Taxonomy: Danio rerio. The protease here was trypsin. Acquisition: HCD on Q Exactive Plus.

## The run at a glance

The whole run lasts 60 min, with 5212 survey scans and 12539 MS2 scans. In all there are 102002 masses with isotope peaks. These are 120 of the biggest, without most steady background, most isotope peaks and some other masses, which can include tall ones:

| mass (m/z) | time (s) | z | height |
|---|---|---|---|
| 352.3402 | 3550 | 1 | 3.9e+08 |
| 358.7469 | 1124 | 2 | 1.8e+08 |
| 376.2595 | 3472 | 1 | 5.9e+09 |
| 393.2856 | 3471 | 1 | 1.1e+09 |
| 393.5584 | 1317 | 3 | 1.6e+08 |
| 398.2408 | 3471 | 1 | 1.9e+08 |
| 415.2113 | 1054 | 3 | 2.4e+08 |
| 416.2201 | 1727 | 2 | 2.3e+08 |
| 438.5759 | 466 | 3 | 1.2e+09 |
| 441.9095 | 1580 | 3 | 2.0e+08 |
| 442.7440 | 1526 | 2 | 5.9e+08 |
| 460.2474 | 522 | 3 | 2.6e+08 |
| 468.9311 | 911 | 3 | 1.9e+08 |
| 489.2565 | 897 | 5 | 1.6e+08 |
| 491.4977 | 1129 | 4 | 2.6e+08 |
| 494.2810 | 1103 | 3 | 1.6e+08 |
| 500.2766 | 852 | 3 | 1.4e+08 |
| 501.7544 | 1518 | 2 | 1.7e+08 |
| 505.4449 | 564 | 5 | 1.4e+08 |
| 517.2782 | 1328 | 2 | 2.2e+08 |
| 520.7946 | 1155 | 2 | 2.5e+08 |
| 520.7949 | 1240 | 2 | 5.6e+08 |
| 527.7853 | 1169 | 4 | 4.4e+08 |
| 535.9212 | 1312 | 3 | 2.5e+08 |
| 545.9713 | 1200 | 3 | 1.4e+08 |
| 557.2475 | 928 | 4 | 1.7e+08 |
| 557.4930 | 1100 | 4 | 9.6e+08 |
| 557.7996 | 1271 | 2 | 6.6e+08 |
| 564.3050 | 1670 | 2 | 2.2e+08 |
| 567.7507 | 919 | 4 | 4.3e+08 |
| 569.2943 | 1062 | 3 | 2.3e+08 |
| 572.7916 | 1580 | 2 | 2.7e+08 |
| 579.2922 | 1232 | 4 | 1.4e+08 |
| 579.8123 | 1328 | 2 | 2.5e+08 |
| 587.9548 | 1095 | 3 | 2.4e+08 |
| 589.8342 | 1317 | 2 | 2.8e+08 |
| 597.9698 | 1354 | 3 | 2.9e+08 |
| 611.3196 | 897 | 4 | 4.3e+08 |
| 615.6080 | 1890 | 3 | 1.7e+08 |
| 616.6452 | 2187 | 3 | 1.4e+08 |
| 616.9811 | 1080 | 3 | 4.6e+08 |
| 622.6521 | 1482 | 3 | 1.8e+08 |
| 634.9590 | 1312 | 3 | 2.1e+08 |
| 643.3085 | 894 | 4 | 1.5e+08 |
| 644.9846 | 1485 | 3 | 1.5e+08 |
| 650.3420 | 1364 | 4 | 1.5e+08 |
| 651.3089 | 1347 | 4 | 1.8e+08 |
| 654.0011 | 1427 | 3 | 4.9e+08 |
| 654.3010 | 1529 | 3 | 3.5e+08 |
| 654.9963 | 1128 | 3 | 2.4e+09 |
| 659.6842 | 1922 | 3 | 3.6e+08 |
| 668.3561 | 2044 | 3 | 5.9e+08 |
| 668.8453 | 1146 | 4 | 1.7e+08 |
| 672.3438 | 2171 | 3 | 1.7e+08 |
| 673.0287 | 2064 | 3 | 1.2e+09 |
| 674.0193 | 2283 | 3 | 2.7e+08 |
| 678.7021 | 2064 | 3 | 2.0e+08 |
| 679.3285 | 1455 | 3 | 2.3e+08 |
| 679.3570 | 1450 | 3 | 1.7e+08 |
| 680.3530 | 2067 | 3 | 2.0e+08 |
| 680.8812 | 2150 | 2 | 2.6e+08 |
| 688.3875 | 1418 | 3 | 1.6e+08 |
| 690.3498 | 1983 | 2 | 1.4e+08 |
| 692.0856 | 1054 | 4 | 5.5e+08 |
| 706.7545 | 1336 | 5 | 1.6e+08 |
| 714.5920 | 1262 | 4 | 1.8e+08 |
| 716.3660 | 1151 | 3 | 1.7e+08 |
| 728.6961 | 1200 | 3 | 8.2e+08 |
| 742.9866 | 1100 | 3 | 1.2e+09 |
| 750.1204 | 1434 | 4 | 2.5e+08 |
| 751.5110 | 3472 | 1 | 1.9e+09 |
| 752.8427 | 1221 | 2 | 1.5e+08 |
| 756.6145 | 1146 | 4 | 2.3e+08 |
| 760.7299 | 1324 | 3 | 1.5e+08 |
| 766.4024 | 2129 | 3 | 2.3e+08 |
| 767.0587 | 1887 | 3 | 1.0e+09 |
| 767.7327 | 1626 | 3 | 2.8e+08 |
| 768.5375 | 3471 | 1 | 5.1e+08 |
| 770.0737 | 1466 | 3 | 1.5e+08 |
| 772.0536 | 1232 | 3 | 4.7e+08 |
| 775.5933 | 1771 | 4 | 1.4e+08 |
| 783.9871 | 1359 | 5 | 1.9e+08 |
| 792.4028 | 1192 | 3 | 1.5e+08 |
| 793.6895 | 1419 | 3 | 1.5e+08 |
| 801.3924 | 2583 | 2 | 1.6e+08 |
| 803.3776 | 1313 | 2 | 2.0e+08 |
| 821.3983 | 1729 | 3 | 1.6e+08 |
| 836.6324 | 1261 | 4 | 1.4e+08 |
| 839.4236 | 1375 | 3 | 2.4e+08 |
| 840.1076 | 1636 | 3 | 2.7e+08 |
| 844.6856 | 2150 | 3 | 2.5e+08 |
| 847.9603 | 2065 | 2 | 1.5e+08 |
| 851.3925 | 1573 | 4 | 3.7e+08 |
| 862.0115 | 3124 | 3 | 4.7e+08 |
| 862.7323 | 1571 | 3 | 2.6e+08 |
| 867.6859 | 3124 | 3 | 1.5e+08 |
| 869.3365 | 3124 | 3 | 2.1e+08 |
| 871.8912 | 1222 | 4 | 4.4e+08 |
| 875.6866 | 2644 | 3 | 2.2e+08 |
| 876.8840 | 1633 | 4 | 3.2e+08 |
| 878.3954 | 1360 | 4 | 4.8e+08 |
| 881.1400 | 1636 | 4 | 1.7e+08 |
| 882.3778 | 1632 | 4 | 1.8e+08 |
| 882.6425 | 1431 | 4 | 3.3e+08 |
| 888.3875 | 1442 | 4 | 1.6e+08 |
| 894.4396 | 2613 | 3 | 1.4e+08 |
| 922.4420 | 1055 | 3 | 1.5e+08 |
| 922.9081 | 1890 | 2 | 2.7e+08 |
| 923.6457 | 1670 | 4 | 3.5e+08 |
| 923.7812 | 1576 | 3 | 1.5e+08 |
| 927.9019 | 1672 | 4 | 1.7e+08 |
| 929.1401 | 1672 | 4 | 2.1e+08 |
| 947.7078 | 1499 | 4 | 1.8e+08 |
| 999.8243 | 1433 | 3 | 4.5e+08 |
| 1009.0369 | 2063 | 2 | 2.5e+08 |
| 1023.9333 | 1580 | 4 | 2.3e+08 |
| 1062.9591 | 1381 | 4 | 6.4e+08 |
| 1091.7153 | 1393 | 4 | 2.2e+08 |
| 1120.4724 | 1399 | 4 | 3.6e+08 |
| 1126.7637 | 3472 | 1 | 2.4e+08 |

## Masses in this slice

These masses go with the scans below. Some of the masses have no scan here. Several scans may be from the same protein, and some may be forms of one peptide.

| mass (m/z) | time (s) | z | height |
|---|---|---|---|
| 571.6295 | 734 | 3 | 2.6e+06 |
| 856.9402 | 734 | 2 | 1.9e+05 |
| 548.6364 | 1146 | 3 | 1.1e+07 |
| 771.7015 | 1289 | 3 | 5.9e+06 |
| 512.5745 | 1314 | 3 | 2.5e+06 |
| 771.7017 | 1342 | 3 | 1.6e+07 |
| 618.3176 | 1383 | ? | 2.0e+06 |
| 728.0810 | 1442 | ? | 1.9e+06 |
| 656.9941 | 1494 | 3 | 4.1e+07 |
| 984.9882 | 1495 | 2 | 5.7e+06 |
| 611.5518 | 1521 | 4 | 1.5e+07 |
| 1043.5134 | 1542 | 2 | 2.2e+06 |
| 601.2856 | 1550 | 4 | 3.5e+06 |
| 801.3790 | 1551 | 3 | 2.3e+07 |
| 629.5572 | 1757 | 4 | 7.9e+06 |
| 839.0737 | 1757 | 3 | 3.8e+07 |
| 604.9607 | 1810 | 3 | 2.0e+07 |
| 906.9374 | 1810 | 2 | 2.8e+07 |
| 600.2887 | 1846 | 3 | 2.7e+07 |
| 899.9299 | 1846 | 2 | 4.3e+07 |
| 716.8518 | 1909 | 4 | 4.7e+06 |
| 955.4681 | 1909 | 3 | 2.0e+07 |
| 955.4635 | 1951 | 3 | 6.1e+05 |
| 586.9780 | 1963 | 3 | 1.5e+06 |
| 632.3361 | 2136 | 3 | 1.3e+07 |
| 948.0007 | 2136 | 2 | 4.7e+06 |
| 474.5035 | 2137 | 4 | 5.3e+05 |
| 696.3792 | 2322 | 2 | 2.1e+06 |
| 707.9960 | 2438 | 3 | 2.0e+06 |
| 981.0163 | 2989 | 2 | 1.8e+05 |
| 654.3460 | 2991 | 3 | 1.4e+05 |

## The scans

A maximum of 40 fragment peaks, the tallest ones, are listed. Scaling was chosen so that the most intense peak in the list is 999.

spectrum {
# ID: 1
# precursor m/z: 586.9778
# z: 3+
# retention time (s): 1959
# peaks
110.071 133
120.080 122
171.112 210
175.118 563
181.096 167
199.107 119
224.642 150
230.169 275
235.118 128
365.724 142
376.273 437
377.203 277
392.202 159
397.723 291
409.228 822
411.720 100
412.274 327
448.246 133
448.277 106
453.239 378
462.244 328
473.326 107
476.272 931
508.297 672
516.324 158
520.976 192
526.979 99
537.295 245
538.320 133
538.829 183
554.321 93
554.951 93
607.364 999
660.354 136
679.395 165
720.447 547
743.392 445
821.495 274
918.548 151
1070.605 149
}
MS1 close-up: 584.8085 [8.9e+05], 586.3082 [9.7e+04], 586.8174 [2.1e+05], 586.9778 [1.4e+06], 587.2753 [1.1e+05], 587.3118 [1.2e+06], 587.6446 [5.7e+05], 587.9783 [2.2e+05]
ID: (tmt)-M(ox)VPST(ph)PTLVVPHR
Match probability: 90%
Alternatives: (tmt)-M(ox)VPS(ph)TPTLVVPHR [5%]
Too few site-determining ions to place the modification firmly.
From: Nucleoprotein TPR (tpra, A0A8M3AQ68)
Labelled peaks (top candidate): 110.071 is H immonium | 171.112 is PT-CO internal | 175.118 is y1+ | 181.096 is PT-H2O internal | 199.107 is PT internal | 230.169 is cleaved tag | 235.118 is PH internal | 377.203 is b1+ | 392.202 is y3-NH3+ | 409.228 is y3+ | 412.274 is b2-CH4SO+ | 448.277 is a2+ | 476.272 is b2+ | 508.297 is y4+ | 607.364 is y5+ | 660.354 is b4+ | 720.447 is y6+ | 743.392 is b5-H3PO4+ | 821.495 is y7+ | 918.548 is y8+

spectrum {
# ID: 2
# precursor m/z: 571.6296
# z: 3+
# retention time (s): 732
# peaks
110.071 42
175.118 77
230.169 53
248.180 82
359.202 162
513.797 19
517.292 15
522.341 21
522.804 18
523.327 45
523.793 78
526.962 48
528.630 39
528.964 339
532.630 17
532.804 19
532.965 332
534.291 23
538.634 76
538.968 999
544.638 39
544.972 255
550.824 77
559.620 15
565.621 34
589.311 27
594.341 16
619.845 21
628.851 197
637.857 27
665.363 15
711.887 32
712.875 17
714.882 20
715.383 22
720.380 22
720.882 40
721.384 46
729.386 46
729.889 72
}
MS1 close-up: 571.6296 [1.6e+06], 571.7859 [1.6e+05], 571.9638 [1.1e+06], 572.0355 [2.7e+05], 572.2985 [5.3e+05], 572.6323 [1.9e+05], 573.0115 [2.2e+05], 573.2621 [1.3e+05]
ID: (tmt)-GQSSPGK(tmt)SS(ph)PSR
Match probability: 85%
Alternatives: another sequence or form [15%]
From: Ankyrin repeat and sterile alpha motif domain-containing protein 1B (anks1b, A5PMU4)
Labelled peaks: 175.118 is y1+ | 230.169 is cleaved tag | 359.202 is y3+ | 513.797 is y8-H3PO4++ | 538.968 is parent-H3PO4+++ | 550.824 is b7++ | 565.621 is parent-H2O+++ | 589.311 is b4+ | 594.341 is b8++ | 628.851 is b9-H3PO4++

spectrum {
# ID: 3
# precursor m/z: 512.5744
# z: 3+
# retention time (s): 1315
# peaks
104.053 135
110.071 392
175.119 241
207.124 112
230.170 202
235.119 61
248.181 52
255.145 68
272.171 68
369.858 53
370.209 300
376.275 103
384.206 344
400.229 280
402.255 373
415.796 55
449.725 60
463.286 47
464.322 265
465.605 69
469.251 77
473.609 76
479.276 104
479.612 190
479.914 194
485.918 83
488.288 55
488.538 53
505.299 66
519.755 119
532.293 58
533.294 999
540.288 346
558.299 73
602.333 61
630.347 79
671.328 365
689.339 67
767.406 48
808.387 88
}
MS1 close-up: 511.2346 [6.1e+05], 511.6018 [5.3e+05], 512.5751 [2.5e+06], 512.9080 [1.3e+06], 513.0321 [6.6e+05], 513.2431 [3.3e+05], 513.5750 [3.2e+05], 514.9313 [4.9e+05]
ID: (tmt)-TAMPHMAS(ph)PQR
Match probability: 95%
From: Msx2-interacting protein (si:ch1073-335m2.2, F1Q618)
Labelled peaks: 104.053 is M immonium | 110.071 is H immonium | 175.119 is y1+ | 207.124 is PH-CO internal | 230.170 is cleaved tag | 235.119 is PH internal | 384.206 is b5++ | 400.229 is y3+ | 402.255 is b2+ | 449.725 is b6++ | 469.251 is y4-H3PO4+ | 479.914 is parent-H3PO4+++ | 505.299 is a3+ | 519.755 is b8-H3PO4++ | 533.294 is b3+ | 540.288 is y5-H3PO4+ | 630.347 is b4+ | 671.328 is y6-H3PO4+ | 767.406 is b5+ | 808.387 is y7-H3PO4+

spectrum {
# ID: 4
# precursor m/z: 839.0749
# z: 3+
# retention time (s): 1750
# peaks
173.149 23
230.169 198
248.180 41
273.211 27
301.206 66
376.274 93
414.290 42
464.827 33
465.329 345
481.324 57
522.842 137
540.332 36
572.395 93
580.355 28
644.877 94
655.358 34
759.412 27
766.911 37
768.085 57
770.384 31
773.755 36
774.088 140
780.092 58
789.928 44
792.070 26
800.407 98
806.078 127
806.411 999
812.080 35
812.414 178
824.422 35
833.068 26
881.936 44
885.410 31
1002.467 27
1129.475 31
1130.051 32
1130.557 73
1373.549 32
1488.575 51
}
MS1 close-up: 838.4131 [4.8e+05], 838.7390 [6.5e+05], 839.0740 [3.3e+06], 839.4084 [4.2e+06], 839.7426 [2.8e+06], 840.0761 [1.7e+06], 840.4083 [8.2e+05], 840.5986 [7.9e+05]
ID: (tmt)-ALGS(ph)DDDEDEDDK(tmt)PVK(tmt)
Match probability: 99%
From: Protein IWS1 homolog isoform X1 (iws1, A0A8M1RRH3)
Labelled peaks: 230.169 is cleaved tag | 273.211 is a1+ | 301.206 is b1+ | 376.274 is y1+ | 414.290 is b2+ | 465.329 is y4++ | 522.842 is y5++ | 540.332 is b4-H3PO4+ | 572.395 is y3+ | 580.355 is y6++ | 644.877 is y7++ | 655.358 is b5-H3PO4+ | 766.911 is y9++ | 770.384 is b6-H3PO4+ | 806.411 is parent-H3PO4+++ | 824.422 is y10++ | 833.068 is parent-H2O+++ | 881.936 is y11++ | 885.410 is b7-H3PO4+ | 1002.467 is y14-H3PO4++ | 1129.475 is b9-H3PO4+ | 1373.549 is b11-H3PO4+ | 1488.575 is b12-H3PO4+

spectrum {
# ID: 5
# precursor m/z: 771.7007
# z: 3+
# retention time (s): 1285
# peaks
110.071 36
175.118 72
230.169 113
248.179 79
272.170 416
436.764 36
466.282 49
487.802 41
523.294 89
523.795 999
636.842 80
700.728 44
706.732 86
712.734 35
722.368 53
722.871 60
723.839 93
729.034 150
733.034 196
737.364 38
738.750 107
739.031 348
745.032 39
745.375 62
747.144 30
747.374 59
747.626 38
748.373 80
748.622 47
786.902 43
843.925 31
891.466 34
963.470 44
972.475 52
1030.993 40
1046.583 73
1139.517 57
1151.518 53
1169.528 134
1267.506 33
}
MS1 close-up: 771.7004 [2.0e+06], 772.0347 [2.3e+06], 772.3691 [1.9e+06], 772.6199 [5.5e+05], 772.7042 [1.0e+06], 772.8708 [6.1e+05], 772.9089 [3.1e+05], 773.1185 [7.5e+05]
ID: (tmt)-QK(tmt)SEDPEWNNTSS(ph)PR
Match probability: 90%
Alternatives: (tmt)-QK(tmt)SEDPEWNNTS(ph)SPR [5%]
Too few site-determining ions to place the modification firmly.
From: Msx2-interacting protein (si:ch1073-335m2.2, F1Q618)
Labelled peaks (top candidate): 175.118 is y1+ | 230.169 is cleaved tag | 272.170 is y2+ | 466.282 is b4++ | 523.795 is b5++ | 636.842 is b7++ | 786.902 is b9++ | 843.925 is b10++ | 972.475 is b13-H3PO4++ | 1046.583 is b5+ | 1169.528 is y10-H3PO4+ | 1267.506 is y10+

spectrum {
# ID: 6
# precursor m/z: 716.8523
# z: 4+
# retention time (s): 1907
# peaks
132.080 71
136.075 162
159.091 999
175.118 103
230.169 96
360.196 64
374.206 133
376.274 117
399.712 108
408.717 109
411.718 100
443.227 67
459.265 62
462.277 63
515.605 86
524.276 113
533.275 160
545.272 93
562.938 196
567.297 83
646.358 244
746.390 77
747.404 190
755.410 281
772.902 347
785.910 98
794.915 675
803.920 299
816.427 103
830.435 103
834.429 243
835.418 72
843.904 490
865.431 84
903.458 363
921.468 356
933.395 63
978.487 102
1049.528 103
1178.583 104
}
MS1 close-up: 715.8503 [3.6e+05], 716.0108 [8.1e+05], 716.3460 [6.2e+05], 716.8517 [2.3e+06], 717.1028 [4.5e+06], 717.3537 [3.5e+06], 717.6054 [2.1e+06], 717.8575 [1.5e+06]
ID: (tmt)-SESLTSSWAPGQQRPTS(ph)PQAVANR
Match probability: 95%
From: Msx2-interacting protein (si:ch1073-335m2.2, F1Q618)
Labelled peaks: 159.091 is W immonium | 175.118 is y1+ | 230.169 is cleaved tag | 360.196 is y3+ | 459.265 is y4+ | 533.275 is b3+ | 562.938 is y15+++ | 567.297 is PGQQR internal | 646.358 is b4+ | 746.390 is y14-H3PO4++ | 747.404 is b5+ | 755.410 is y7+ | 794.915 is y15-H3PO4++ | 816.427 is b6-H2O+ | 830.435 is y16-H3PO4++ | 834.429 is b6+ | 843.904 is y15++ | 903.458 is b7-H2O+ | 921.468 is b7+ | 1178.583 is b9+

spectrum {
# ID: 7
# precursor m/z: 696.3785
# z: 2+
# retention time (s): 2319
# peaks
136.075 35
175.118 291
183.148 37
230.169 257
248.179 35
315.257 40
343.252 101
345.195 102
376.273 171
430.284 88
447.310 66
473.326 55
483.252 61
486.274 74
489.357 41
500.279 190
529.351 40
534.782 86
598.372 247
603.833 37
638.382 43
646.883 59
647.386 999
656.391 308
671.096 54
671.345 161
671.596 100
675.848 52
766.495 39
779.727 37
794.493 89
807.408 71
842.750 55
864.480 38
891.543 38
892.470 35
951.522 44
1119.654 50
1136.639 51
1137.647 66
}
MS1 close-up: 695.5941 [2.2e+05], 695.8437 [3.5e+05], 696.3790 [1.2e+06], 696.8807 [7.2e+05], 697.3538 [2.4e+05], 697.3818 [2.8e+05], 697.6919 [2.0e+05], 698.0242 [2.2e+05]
ID: (tmt)-LSVS(ph)PVPIDR
Match probability: 98%
From: Disks large homolog 5 isoform X1 (dlg5b.1, A0A8M9QF19)
Labelled peaks: 175.118 is y1+ | 230.169 is cleaved tag | 315.257 is a1+ | 343.252 is b1+ | 430.284 is b2+ | 483.252 is y4-NH3+ | 500.279 is y4+ | 529.351 is b3+ | 598.372 is b4-H3PO4+ | 647.386 is parent-H3PO4++ | 794.493 is b6-H3PO4+ | 864.480 is a6+ | 891.543 is b7-H3PO4+ | 892.470 is b6+ | 951.522 is y9-H3PO4+ | 1119.654 is b9-H3PO4+

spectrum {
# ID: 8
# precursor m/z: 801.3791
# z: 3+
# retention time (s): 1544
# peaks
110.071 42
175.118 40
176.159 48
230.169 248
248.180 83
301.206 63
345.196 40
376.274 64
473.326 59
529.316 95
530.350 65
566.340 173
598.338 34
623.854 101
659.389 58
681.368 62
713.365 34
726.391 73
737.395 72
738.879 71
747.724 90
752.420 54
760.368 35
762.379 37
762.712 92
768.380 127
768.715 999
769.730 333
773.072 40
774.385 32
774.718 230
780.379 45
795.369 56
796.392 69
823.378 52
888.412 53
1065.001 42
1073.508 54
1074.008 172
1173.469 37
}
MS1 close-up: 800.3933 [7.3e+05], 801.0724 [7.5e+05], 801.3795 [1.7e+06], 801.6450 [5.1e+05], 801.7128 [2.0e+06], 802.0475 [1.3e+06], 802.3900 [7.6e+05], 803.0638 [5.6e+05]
ID: (tmt)-ALDS(ph)DDDDDK(tmt)DEGPK(tmt)
Match probability: 99%
From: Protein IWS1 homolog isoform X1 (iws1, A0A8M1RRH3)
Labelled peaks: 230.169 is cleaved tag | 301.206 is b1+ | 376.274 is y1+ | 473.326 is y2+ | 529.316 is b3+ | 530.350 is y3+ | 566.340 is y6++ | 598.338 is b4-H3PO4+ | 623.854 is y7++ | 659.389 is y4+ | 681.368 is y8++ | 713.365 is b5-H3PO4+ | 738.879 is y9++ | 768.715 is parent-H3PO4+++ | 795.369 is parent-H2O+++ | 796.392 is y10++ | 823.378 is b11-H3PO4++ | 888.412 is y12-H3PO4++ | 1173.469 is b9-H3PO4+

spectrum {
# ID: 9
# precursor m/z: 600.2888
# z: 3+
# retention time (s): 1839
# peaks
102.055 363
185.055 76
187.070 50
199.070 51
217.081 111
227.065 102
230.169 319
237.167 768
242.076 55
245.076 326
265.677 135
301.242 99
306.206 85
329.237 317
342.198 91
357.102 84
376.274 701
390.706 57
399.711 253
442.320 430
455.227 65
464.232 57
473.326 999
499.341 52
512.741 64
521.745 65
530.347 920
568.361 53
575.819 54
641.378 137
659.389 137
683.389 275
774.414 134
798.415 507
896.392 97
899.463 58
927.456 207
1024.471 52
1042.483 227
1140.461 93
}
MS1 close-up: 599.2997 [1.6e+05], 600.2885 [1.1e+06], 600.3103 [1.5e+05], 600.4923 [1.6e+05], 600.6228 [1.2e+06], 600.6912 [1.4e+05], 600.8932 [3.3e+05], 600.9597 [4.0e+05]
ID: (tmt)-VLGS(ph)DDEDEGPK(tmt)
Match probability: 99%
From: Protein IWS1 homolog isoform X1 (iws1, A0A8M1RRH3)
Labelled peaks: 102.055 is E immonium | 187.070 is EG internal | 217.081 is DE-CO internal | 227.065 is DE-H2O internal | 230.169 is cleaved tag | 237.167 is y2++ | 245.076 is DE internal | 265.677 is y3++ | 301.242 is a1+ | 329.237 is b1+ | 376.274 is y1+ | 442.320 is b2+ | 473.326 is y2+ | 499.341 is b3+ | 530.347 is y3+ | 568.361 is b4-H3PO4+ | 641.378 is y4-H2O+ | 659.389 is y4+ | 683.389 is b5-H3PO4+ | 774.414 is y5+ | 798.415 is b6-H3PO4+ | 896.392 is b6+ | 927.456 is b7-H3PO4+ | 1042.483 is b8-H3PO4+ | 1140.461 is b8+

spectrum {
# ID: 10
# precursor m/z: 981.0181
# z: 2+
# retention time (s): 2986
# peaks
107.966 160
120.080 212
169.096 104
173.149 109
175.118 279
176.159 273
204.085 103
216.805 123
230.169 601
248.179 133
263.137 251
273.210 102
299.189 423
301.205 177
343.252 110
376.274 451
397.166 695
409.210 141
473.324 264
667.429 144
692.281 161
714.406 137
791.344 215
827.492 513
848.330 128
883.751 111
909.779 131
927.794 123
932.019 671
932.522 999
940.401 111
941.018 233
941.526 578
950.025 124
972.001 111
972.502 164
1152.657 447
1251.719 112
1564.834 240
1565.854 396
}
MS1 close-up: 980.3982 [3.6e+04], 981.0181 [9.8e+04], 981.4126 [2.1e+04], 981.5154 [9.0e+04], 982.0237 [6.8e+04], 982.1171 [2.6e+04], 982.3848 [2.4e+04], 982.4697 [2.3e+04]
ID: (tmt)-S(ph)PESVPLDLPIVTER
Match probability: 90%
From: Msx2-interacting protein (si:ch1073-335m2.2, F1Q618)
Labelled peaks: 175.118 is y1+ | 230.169 is cleaved tag | 397.166 is b1+ | 692.281 is b4-H2O+ | 714.406 is y6+ | 791.344 is b5-H2O+ | 827.492 is y7+ | 932.019 is parent-H3PO4++ | 932.522 is parent-H3PO4++ isotope | 972.001 is parent-H2O++ | 972.502 is parent-NH3++ | 1152.657 is y10+ | 1251.719 is y11+ | 1564.834 is y14+

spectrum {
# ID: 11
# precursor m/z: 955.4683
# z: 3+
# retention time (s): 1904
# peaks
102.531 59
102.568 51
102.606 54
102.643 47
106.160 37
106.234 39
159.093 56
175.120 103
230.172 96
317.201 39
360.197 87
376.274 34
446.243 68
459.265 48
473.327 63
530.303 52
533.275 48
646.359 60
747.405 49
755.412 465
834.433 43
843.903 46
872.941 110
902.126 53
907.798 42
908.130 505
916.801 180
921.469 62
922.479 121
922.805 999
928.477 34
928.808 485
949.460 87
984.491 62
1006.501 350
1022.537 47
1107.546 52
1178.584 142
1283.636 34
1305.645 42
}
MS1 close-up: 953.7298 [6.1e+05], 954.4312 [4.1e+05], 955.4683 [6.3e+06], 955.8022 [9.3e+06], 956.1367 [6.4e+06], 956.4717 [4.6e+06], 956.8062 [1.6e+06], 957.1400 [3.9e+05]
The same neutral mass as scan 6, at another charge and at about the same time. Shared peaks include that scan's b6+, b7+, b9+, y1+, y3+, y4+, y7+ and y15++.
ID: (tmt)-SESLTSSWAPGQQRPTS(ph)PQAVANR
Match probability: 95%
From: Msx2-interacting protein (si:ch1073-335m2.2, F1Q618)
Labelled peaks: 159.093 is W immonium | 175.120 is y1+ | 230.172 is cleaved tag | 317.201 is b1+ | 360.197 is y3+ | 446.243 is b2+ | 459.265 is y4+ | 530.303 is y5+ | 533.275 is b3+ | 646.359 is b4+ | 747.405 is b5+ | 755.412 is y7+ | 834.433 is b6+ | 843.903 is y15++ | 872.941 is b14++ | 921.469 is b7+ | 922.805 is parent-H3PO4+++ | 949.460 is parent-H2O+++ | 1006.501 is b17-H3PO4++ | 1022.537 is y10-H3PO4+ | 1107.546 is b8+ | 1178.584 is b9+

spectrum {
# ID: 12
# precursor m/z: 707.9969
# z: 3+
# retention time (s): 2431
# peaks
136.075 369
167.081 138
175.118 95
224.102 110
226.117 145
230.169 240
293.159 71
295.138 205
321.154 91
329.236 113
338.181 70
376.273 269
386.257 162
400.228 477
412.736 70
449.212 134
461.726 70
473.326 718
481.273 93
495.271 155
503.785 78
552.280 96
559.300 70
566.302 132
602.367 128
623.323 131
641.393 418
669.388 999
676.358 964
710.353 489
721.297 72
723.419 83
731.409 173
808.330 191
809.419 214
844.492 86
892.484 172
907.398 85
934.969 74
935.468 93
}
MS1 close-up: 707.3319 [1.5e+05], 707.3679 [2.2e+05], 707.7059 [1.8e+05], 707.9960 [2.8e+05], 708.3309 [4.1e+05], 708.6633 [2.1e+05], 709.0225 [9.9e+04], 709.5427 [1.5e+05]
ID: (tmt)-VGPWPGS(ph)PQVSGPS(ph)PGAR
Match probability: 99%
From: Mediator of RNA polymerase II transcription subunit 14 (med14, A0A8M1PFL7)
Labelled peaks: 175.118 is y1+ | 226.117 is PGA internal | 230.169 is cleaved tag | 329.236 is b1+ | 386.257 is b2+ | 400.228 is y4+ | 566.302 is y6-H3PO4+ | 623.323 is y7-H3PO4+ | 641.393 is a4+ | 669.388 is b4+ | 710.353 is y8-H3PO4+ | 721.297 is y7+ | 808.330 is y8+ | 809.419 is y9-H3PO4+ | 892.484 is b7-H3PO4+ | 907.398 is y9+

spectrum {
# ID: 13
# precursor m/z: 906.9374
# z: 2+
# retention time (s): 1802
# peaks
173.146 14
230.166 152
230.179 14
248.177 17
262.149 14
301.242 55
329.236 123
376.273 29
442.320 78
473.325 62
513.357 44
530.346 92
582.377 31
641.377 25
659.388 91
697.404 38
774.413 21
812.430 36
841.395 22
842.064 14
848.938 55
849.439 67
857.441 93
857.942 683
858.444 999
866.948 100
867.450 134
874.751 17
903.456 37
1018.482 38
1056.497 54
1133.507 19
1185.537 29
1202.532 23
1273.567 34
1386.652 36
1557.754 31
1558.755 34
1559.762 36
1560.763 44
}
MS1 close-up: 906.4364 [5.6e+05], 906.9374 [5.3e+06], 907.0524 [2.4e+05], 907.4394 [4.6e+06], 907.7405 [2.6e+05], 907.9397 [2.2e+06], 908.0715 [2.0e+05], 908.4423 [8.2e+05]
ID: (tmt)-VLAS(ph)DDEDEGPK(tmt)
Match probability: 99%
From: Protein IWS1 homolog isoform X1 (iws1, A0A8M1RRH3)
Labelled peaks: 230.166 is cleaved tag | 301.242 is a1+ | 329.236 is b1+ | 376.273 is y1+ | 442.320 is b2+ | 473.325 is y2+ | 513.357 is b3+ | 530.346 is y3+ | 582.377 is b4-H3PO4+ | 641.377 is y4-H2O+ | 659.388 is y4+ | 697.404 is b5-H3PO4+ | 774.413 is y5+ | 812.430 is b6-H3PO4+ | 857.942 is parent-H3PO4++ | 858.444 is parent-H3PO4++ isotope | 903.456 is y6+ | 1018.482 is y7+ | 1056.497 is b8-H3PO4+ | 1133.507 is y8+ | 1185.537 is b9-H3PO4+ | 1202.532 is y9-H3PO4+ | 1273.567 is y10-H3PO4+ | 1386.652 is y11-H3PO4+

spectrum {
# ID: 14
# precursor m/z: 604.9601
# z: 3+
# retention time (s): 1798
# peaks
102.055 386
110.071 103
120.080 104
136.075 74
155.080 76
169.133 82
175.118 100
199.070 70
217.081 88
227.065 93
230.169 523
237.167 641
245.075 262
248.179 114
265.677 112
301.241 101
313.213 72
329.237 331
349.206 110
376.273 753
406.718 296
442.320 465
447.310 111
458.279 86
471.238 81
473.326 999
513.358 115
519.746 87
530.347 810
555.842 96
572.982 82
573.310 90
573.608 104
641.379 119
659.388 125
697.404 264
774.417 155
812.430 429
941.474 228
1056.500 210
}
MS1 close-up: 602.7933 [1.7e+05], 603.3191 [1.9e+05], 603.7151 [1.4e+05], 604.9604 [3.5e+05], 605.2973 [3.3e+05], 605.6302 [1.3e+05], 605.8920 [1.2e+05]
The same neutral mass as scan 13, at another charge and at about the same time. Shared peaks include scan 13's b1+, b2+, b3+, y1+, y2+, y3+, y4+ and y5+.
ID: (tmt)-VLAS(ph)DDEDEGPK(tmt)
Match probability: 99%
From: Protein IWS1 homolog isoform X1 (iws1, A0A8M1RRH3)
Labelled peaks: 102.055 is E immonium | 155.080 is GP internal | 217.081 is DE-CO internal | 227.065 is DE-H2O internal | 230.169 is cleaved tag | 237.167 is y2++ | 245.075 is DE internal | 265.677 is y3++ | 301.241 is a1+ | 329.237 is b1+ | 376.273 is y1+ | 442.320 is b2+ | 473.326 is y2+ | 513.358 is b3+ | 530.347 is y3+ | 641.379 is y4-H2O+ | 659.388 is y4+ | 697.404 is b5-H3PO4+ | 774.417 is y5+ | 812.430 is b6-H3PO4+ | 941.474 is b7-H3PO4+ | 1056.500 is b8-H3PO4+

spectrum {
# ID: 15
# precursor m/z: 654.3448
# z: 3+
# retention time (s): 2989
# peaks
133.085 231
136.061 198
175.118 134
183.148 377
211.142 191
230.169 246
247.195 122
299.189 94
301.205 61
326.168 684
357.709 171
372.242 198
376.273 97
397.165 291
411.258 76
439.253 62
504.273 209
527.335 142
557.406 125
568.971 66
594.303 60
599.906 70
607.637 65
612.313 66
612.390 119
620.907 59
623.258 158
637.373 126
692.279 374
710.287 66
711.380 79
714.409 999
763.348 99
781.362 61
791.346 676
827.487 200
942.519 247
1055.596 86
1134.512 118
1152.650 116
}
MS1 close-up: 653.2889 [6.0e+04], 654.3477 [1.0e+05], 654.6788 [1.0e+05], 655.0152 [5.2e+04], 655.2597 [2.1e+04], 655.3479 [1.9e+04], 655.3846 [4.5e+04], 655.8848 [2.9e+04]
Same neutral mass as scan 10, at another charge and at about the same time. Recurring here: that scan's b1+, y1+, y6+, y7+ and y10+.
ID: (tmt)-S(ph)PESVPLDLPIVTER
Match probability: 99%
From: Msx2-interacting protein (si:ch1073-335m2.2, F1Q618)
Labelled peaks: 175.118 is y1+ | 183.148 is PL-CO internal | 211.142 is PL internal | 230.169 is cleaved tag | 326.168 is PLD internal | 357.709 is y6++ | 397.165 is b1+ | 411.258 is PIVT internal | 439.253 is PLDL internal | 504.273 is y4+ | 612.313 is b4-H3PO4+ | 623.258 is b3+ | 692.279 is b4-H2O+ | 710.287 is b4+ | 711.380 is b5-H3PO4+ | 714.409 is y6+ | 791.346 is b5-H2O+ | 827.487 is y7+ | 942.519 is y8+ | 1055.596 is y9+ | 1134.512 is b8+ | 1152.650 is y10+

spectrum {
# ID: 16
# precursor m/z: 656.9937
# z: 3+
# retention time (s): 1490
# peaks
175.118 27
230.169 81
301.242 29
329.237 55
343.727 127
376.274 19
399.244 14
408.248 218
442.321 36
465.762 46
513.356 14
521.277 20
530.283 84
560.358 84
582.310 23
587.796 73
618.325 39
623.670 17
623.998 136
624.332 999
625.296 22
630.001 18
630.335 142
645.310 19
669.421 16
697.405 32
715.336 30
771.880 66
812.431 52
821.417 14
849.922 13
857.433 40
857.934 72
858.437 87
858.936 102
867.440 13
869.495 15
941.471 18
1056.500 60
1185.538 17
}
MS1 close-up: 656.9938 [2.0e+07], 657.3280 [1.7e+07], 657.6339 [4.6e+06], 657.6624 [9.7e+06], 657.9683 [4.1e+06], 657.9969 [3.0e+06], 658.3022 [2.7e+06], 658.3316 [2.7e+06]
Compared with scan 13, this peptide measures about 156.10 Da heavier. Shared peaks include scan 13's b1+, b2+ and b3+.
ID: (tmt)-VLAS(ph)DDEDEGPK(tmt)R
Match probability: 99%
From: Protein IWS1 homolog isoform X1 (iws1, A0A8M1RRH3)
Labelled peaks: 175.118 is y1+ | 230.169 is cleaved tag | 301.242 is a1+ | 329.237 is b1+ | 343.727 is y4++ | 399.244 is y5-H2O++ | 408.248 is y5++ | 442.321 is b2+ | 465.762 is y6++ | 513.356 is b3+ | 521.277 is y7-H2O++ | 530.283 is y7++ | 587.796 is y8++ | 624.332 is parent-H3PO4+++ | 645.310 is y9++ | 669.421 is y4-NH3+ | 697.405 is b5-H3PO4+ | 715.336 is y11-H3PO4++ | 771.880 is y12-H3PO4++ | 812.431 is b6-H3PO4+ | 941.471 is b7-H3PO4+ | 1056.500 is b8-H3PO4+ | 1185.538 is b9-H3PO4+

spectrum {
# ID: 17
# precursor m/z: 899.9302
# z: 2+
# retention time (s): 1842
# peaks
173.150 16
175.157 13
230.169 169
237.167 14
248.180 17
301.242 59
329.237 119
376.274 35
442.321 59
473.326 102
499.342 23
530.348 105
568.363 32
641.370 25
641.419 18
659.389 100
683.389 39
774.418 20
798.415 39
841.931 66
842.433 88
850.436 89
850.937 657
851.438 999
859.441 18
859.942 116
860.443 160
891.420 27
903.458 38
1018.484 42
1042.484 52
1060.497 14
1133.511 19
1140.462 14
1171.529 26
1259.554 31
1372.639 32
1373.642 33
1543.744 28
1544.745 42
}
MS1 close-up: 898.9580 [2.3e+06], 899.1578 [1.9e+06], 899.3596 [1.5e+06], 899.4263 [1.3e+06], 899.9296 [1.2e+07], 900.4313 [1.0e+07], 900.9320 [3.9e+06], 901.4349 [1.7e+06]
The same neutral mass as scan 9, in a different charge state and at about the same time. Recurring here: that scan's b2+, b3+, b8+, y1+, y2+, y3+, y4+ and y5+.
ID: (tmt)-VLGS(ph)DDEDEGPK(tmt)
Match probability: 99%
From: Protein IWS1 homolog isoform X1 (iws1, A0A8M1RRH3)
Labelled peaks: 230.169 is cleaved tag | 301.242 is a1+ | 329.237 is b1+ | 376.274 is y1+ | 442.321 is b2+ | 473.326 is y2+ | 499.342 is b3+ | 530.348 is y3+ | 568.363 is b4-H3PO4+ | 659.389 is y4+ | 683.389 is b5-H3PO4+ | 774.418 is y5+ | 798.415 is b6-H3PO4+ | 850.937 is parent-H3PO4++ | 851.438 is parent-H3PO4++ isotope | 891.420 is parent-NH3++ | 903.458 is y6+ | 1018.484 is y7+ | 1042.484 is b8-H3PO4+ | 1133.511 is y8+ | 1140.462 is b8+ | 1171.529 is b9-H3PO4+ | 1259.554 is y10-H3PO4+ | 1372.639 is y11-H3PO4+ | 1373.642 is y11-H3PO4+ isotope

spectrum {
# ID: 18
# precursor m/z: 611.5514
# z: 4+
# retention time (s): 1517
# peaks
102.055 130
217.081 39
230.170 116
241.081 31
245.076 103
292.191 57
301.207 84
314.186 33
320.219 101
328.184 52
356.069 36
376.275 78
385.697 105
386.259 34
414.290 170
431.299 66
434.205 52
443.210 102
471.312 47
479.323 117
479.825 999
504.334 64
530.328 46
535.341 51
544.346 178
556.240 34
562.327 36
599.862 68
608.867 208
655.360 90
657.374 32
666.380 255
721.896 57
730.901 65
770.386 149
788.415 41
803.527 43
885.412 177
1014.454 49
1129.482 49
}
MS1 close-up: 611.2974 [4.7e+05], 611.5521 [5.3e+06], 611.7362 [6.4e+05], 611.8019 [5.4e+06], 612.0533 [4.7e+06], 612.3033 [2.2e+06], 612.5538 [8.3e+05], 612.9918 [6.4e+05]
ID: (tmt)-ALGS(ph)DDDEDEEPK(tmt)QK(tmt)
Match probability: 99%
From: Protein IWS1 homolog isoform X1 (iws1, A0A8M1RRH3)
Labelled peaks: 102.055 is E immonium | 217.081 is DE-CO internal | 230.170 is cleaved tag | 245.076 is DE internal | 301.207 is b1+ | 320.219 is y4+++ | 376.275 is y1+ | 414.290 is b2+ | 431.299 is y3++ | 471.312 is b3+ | 479.825 is y4++ | 504.334 is y2+ | 535.341 is y5-H2O++ | 544.346 is y5++ | 599.862 is y6-H2O++ | 608.867 is y6++ | 655.360 is b5-H3PO4+ | 657.374 is y7-H2O++ | 666.380 is y7++ | 721.896 is y8-H2O++ | 730.901 is y8++ | 770.386 is b6-H3PO4+ | 788.415 is y9++ | 885.412 is b7-H3PO4+ | 1014.454 is b8-H3PO4+ | 1129.482 is b9-H3PO4+

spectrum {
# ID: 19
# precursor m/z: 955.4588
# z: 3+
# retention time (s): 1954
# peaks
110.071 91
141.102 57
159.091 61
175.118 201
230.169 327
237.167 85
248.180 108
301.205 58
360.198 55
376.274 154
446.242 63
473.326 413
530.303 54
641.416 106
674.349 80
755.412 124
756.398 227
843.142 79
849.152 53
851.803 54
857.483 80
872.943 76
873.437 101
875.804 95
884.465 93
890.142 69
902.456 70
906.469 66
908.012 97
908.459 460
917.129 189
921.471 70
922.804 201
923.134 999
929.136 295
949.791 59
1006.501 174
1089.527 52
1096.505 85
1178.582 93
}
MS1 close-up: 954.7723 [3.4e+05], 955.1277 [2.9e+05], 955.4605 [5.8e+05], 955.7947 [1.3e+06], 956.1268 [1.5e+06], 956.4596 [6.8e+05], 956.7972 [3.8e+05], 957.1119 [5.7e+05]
Same neutral mass as scan 6, in a different charge state. Shared peaks include scan 6's b7+, b9+, y1+, y3+ and y7+.
ID: (tmt)-SESLTSSWAPGQQRPTS(ph)PQAVANR
Match probability: 85%
Alternatives: another sequence or form [15%]
From: Msx2-interacting protein (si:ch1073-335m2.2, F1Q618)
Labelled peaks: 159.091 is W immonium | 175.118 is y1+ | 230.169 is cleaved tag | 360.198 is y3+ | 446.242 is b2+ | 530.303 is y5+ | 755.412 is y7+ | 872.943 is b14++ | 873.437 is b14++ isotope | 921.471 is b7+ | 922.804 is parent-H3PO4+++ | 949.791 is parent-NH3+++ | 1006.501 is b17-H3PO4++ | 1178.582 is b9+

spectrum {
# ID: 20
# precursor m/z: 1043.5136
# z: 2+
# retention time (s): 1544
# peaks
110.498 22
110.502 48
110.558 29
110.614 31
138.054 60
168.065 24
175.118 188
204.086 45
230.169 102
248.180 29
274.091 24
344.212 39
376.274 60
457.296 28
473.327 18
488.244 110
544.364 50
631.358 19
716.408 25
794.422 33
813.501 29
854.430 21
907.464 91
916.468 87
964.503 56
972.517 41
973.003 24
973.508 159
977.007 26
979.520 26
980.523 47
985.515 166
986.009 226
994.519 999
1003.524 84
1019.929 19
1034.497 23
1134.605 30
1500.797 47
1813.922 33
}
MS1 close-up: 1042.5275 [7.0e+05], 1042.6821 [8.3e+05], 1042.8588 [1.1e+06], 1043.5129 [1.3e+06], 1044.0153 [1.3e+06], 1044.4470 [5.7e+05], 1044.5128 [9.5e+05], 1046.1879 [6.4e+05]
ID: (tmt)-NLSSYPSRPTVS(ph)PTDR
Match probability: 80%
Alternatives: (tmt)-NLSSYPSRPT(ph)VSPTDR [5%]
Too few site-determining ions to place the modification firmly.
From: Msx2-interacting protein (si:ch1073-335m2.2, F1Q618)
Labelled peaks (top candidate): 175.118 is y1+ | 230.169 is cleaved tag | 344.212 is b1+ | 457.296 is b2+ | 488.244 is y4+ | 631.358 is b4+ | 794.422 is b5+ | 854.430 is y8-H3PO4+ | 907.464 is b15-H3PO4++ | 994.519 is parent-H3PO4++ | 1034.497 is parent-H2O++ | 1134.605 is b8+ | 1500.797 is b12-H3PO4+ | 1813.922 is b15-H3PO4+

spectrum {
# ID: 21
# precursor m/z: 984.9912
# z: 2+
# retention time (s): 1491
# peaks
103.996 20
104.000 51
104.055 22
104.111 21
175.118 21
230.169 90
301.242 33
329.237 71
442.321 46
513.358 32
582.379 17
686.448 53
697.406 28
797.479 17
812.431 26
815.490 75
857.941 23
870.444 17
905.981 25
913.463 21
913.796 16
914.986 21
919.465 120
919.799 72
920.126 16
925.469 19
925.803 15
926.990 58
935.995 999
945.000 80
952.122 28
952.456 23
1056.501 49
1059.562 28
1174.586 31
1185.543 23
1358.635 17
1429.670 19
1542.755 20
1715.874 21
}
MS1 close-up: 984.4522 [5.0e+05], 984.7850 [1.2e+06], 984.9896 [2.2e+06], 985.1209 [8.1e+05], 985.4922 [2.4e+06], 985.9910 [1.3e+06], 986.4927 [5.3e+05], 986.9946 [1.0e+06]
The same neutral mass as scan 16, at another charge and at about the same time. Recurring here: that scan's b1+, b2+, b3+ and y1+.
ID: (tmt)-VLAS(ph)DDEDEGPK(tmt)R
Match probability: 99%
From: Protein IWS1 homolog isoform X1 (iws1, A0A8M1RRH3)
Labelled peaks: 175.118 is y1+ | 230.169 is cleaved tag | 301.242 is a1+ | 329.237 is b1+ | 442.321 is b2+ | 513.358 is b3+ | 582.379 is b4-H3PO4+ | 686.448 is y4+ | 697.406 is b5-H3PO4+ | 797.479 is y5-H2O+ | 812.431 is b6-H3PO4+ | 815.490 is y5+ | 935.995 is parent-H3PO4++ | 1056.501 is b8-H3PO4+ | 1059.562 is y7+ | 1174.586 is y8+ | 1185.543 is b9-H3PO4+ | 1358.635 is y10-H3PO4+ | 1429.670 is y11-H3PO4+ | 1542.755 is y12-H3PO4+

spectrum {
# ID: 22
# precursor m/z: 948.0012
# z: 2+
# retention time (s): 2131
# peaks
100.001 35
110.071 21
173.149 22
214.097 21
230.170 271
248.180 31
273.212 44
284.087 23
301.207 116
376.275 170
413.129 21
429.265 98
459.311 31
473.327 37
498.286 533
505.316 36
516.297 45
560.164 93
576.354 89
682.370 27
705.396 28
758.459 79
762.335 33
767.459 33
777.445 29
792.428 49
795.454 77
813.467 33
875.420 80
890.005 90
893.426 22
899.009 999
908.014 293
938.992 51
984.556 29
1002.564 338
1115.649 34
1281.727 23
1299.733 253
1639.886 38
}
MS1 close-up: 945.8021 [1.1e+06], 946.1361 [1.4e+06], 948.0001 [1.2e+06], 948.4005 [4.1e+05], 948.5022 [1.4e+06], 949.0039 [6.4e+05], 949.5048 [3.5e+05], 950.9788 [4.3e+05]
ID: (tmt)-AQS(ph)PSIPLSEAEK(tmt)
Match probability: 99%
From: Msx2-interacting protein (si:ch1073-335m2.2, F1Q618)
Labelled peaks: 230.170 is cleaved tag | 273.212 is a1+ | 301.207 is b1+ | 376.275 is y1+ | 429.265 is b2+ | 498.286 is b3-H3PO4+ | 505.316 is y2+ | 576.354 is y3+ | 682.370 is b5-H3PO4+ | 705.396 is y4+ | 762.335 is b5-H2O+ | 792.428 is y5+ | 795.454 is b6-H3PO4+ | 875.420 is b6-H2O+ | 893.426 is b6+ | 899.009 is parent-H3PO4++ | 938.992 is parent-H2O++ | 984.556 is y7-H2O+ | 1002.564 is y7+ | 1115.649 is y8+ | 1281.727 is y10-H2O+ | 1299.733 is y10+

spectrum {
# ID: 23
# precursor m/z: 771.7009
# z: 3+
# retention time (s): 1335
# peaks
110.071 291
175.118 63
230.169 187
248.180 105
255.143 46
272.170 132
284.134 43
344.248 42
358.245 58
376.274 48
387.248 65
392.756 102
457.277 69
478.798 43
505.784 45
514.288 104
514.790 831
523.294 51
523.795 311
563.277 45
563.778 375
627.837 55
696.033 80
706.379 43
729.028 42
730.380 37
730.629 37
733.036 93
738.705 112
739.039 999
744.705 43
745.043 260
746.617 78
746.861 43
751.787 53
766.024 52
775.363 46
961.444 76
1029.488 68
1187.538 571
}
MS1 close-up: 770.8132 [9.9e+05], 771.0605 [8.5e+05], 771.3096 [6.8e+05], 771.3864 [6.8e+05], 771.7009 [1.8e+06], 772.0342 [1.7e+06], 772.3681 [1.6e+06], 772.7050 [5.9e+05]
ID: (tmt)-QK(tmt)S(ph)EDPEWNNTSSPR
Match probability: 99%
From: Msx2-interacting protein (si:ch1073-335m2.2, F1Q618)
Labelled peaks: 175.118 is y1+ | 230.169 is cleaved tag | 255.143 is y2-NH3+ | 272.170 is y2+ | 358.245 is b2++ | 392.756 is b3-H3PO4++ | 457.277 is b4-H3PO4++ | 514.790 is b5-H3PO4++ | 563.778 is b5++ | 627.837 is b7-H3PO4++ | 739.039 is parent-H3PO4+++ | 766.024 is parent-NH3+++ | 775.363 is y7+ | 961.444 is y8+ | 1187.538 is y10+

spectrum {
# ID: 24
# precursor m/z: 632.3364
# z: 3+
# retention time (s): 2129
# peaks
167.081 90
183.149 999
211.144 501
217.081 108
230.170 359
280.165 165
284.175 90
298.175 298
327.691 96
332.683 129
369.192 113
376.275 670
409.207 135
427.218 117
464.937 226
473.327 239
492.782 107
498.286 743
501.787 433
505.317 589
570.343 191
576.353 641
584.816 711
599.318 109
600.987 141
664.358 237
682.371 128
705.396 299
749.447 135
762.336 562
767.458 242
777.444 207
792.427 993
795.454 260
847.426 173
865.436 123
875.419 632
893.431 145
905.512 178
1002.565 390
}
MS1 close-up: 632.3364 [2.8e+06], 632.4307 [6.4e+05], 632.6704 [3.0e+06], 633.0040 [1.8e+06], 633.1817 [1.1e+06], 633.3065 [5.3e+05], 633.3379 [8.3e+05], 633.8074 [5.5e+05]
The same neutral mass as scan 22, at another charge and at about the same time. The peaks in common include scan 22's b6+, y1+, y2+, y3+, y4+, y5+ and y7+.
ID: (tmt)-AQS(ph)PSIPLSEAEK(tmt)
Match probability: 99%
From: Msx2-interacting protein (si:ch1073-335m2.2, F1Q618)
Labelled peaks: 183.149 is IP-CO internal | 211.144 is IP internal | 217.081 is SE internal | 230.170 is cleaved tag | 280.165 is y3-NH3++ | 298.175 is PSI internal | 376.275 is y1+ | 427.218 is PLSE internal | 492.782 is y7-H2O++ | 498.286 is b3-H3PO4+ | 501.787 is y7++ | 505.317 is y2+ | 576.353 is y3+ | 682.371 is b5-H3PO4+ | 705.396 is y4+ | 762.336 is b5-H2O+ | 792.427 is y5+ | 795.454 is b6-H3PO4+ | 865.436 is a6+ | 875.419 is b6-H2O+ | 893.431 is b6+ | 905.512 is y6+ | 1002.565 is y7+

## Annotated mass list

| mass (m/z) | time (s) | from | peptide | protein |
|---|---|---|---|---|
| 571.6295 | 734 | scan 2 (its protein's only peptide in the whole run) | (tmt)-GQSSPGK(tmt)SS(ph)PSR | anks1b (rests on one peptide) |
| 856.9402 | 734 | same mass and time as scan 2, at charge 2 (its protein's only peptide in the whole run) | (tmt)-GQSSPGK(tmt)SS(ph)PSR | anks1b (rests on one peptide) |
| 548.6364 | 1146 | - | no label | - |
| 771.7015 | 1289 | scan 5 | (tmt)-QK(tmt)SEDPEWNNTSS(ph)PR (site uncertain) | Msx2-interacting protein (F1Q618) |
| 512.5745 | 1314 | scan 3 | (tmt)-TAMPHMAS(ph)PQR | Msx2-interacting protein (F1Q618) |
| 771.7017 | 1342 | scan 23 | (tmt)-QK(tmt)S(ph)EDPEWNNTSSPR | Msx2-interacting protein (F1Q618) |
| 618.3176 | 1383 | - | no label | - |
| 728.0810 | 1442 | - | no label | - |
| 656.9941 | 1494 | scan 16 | (tmt)-VLAS(ph)DDEDEGPK(tmt)R | iws1 |
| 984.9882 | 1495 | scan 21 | (tmt)-VLAS(ph)DDEDEGPK(tmt)R | iws1 |
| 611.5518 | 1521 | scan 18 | (tmt)-ALGS(ph)DDDEDEEPK(tmt)QK(tmt) | iws1 |
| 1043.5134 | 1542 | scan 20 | (tmt)-NLSSYPSRPTVS(ph)PTDR (site uncertain) | Msx2-interacting protein (F1Q618) |
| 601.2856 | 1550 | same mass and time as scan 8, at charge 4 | (tmt)-ALDS(ph)DDDDDK(tmt)DEGPK(tmt) | iws1 |
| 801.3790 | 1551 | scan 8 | (tmt)-ALDS(ph)DDDDDK(tmt)DEGPK(tmt) | iws1 |
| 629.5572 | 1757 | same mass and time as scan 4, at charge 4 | (tmt)-ALGS(ph)DDDEDEDDK(tmt)PVK(tmt) | iws1 |
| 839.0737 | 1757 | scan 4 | (tmt)-ALGS(ph)DDDEDEDDK(tmt)PVK(tmt) | iws1 |
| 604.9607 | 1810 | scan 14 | (tmt)-VLAS(ph)DDEDEGPK(tmt) | iws1 |
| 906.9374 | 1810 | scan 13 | (tmt)-VLAS(ph)DDEDEGPK(tmt) | iws1 |
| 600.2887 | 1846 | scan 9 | (tmt)-VLGS(ph)DDEDEGPK(tmt) | iws1 |
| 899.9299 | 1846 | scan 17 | (tmt)-VLGS(ph)DDEDEGPK(tmt) | iws1 |
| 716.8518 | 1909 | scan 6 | (tmt)-SESLTSSWAPGQQRPTS(ph)PQAVANR | Msx2-interacting protein (F1Q618) |
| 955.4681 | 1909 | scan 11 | (tmt)-SESLTSSWAPGQQRPTS(ph)PQAVANR | Msx2-interacting protein (F1Q618) |
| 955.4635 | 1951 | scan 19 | (tmt)-SESLTSSWAPGQQRPTS(ph)PQAVANR | Msx2-interacting protein (F1Q618) |
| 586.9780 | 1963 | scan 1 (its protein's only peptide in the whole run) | (tmt)-M(ox)VPST(ph)PTLVVPHR (site uncertain) | tpra (rests on one peptide) |
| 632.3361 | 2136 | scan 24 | (tmt)-AQS(ph)PSIPLSEAEK(tmt) | Msx2-interacting protein (F1Q618) |
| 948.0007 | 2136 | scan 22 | (tmt)-AQS(ph)PSIPLSEAEK(tmt) | Msx2-interacting protein (F1Q618) |
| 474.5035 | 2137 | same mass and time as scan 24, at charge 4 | (tmt)-AQS(ph)PSIPLSEAEK(tmt) | Msx2-interacting protein (F1Q618) |
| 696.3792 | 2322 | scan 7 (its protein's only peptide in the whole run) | (tmt)-LSVS(ph)PVPIDR | dlg5b.1 (rests on one peptide) |
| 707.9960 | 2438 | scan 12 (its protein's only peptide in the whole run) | (tmt)-VGPWPGS(ph)PQVSGPS(ph)PGAR | med14 (rests on one peptide) |
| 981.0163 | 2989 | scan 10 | (tmt)-S(ph)PESVPLDLPIVTER | Msx2-interacting protein (F1Q618) |
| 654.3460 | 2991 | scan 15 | (tmt)-S(ph)PESVPLDLPIVTER | Msx2-interacting protein (F1Q618) |

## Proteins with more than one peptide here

- Scans 3, 5, 6, 10, 11, 15, 19, 20, 22, 23 and 24: 6 peptides of Msx2-interacting protein (si:ch1073-335m2.2, F1Q618). These scans cover residues 828-840, 1145-1159, 2153-2167, 2233-2248, 2724-2747 and 2889-2899 of its 3139 residues.
- Scans 4, 8, 9, 13, 14, 16, 17, 18 and 21: 6 peptides of Protein IWS1 homolog isoform X1 (iws1, A0A8M1RRH3). These scans cover residues 181-192, 209-223, 255-269, 316-328 and 372-387 of its 824 residues.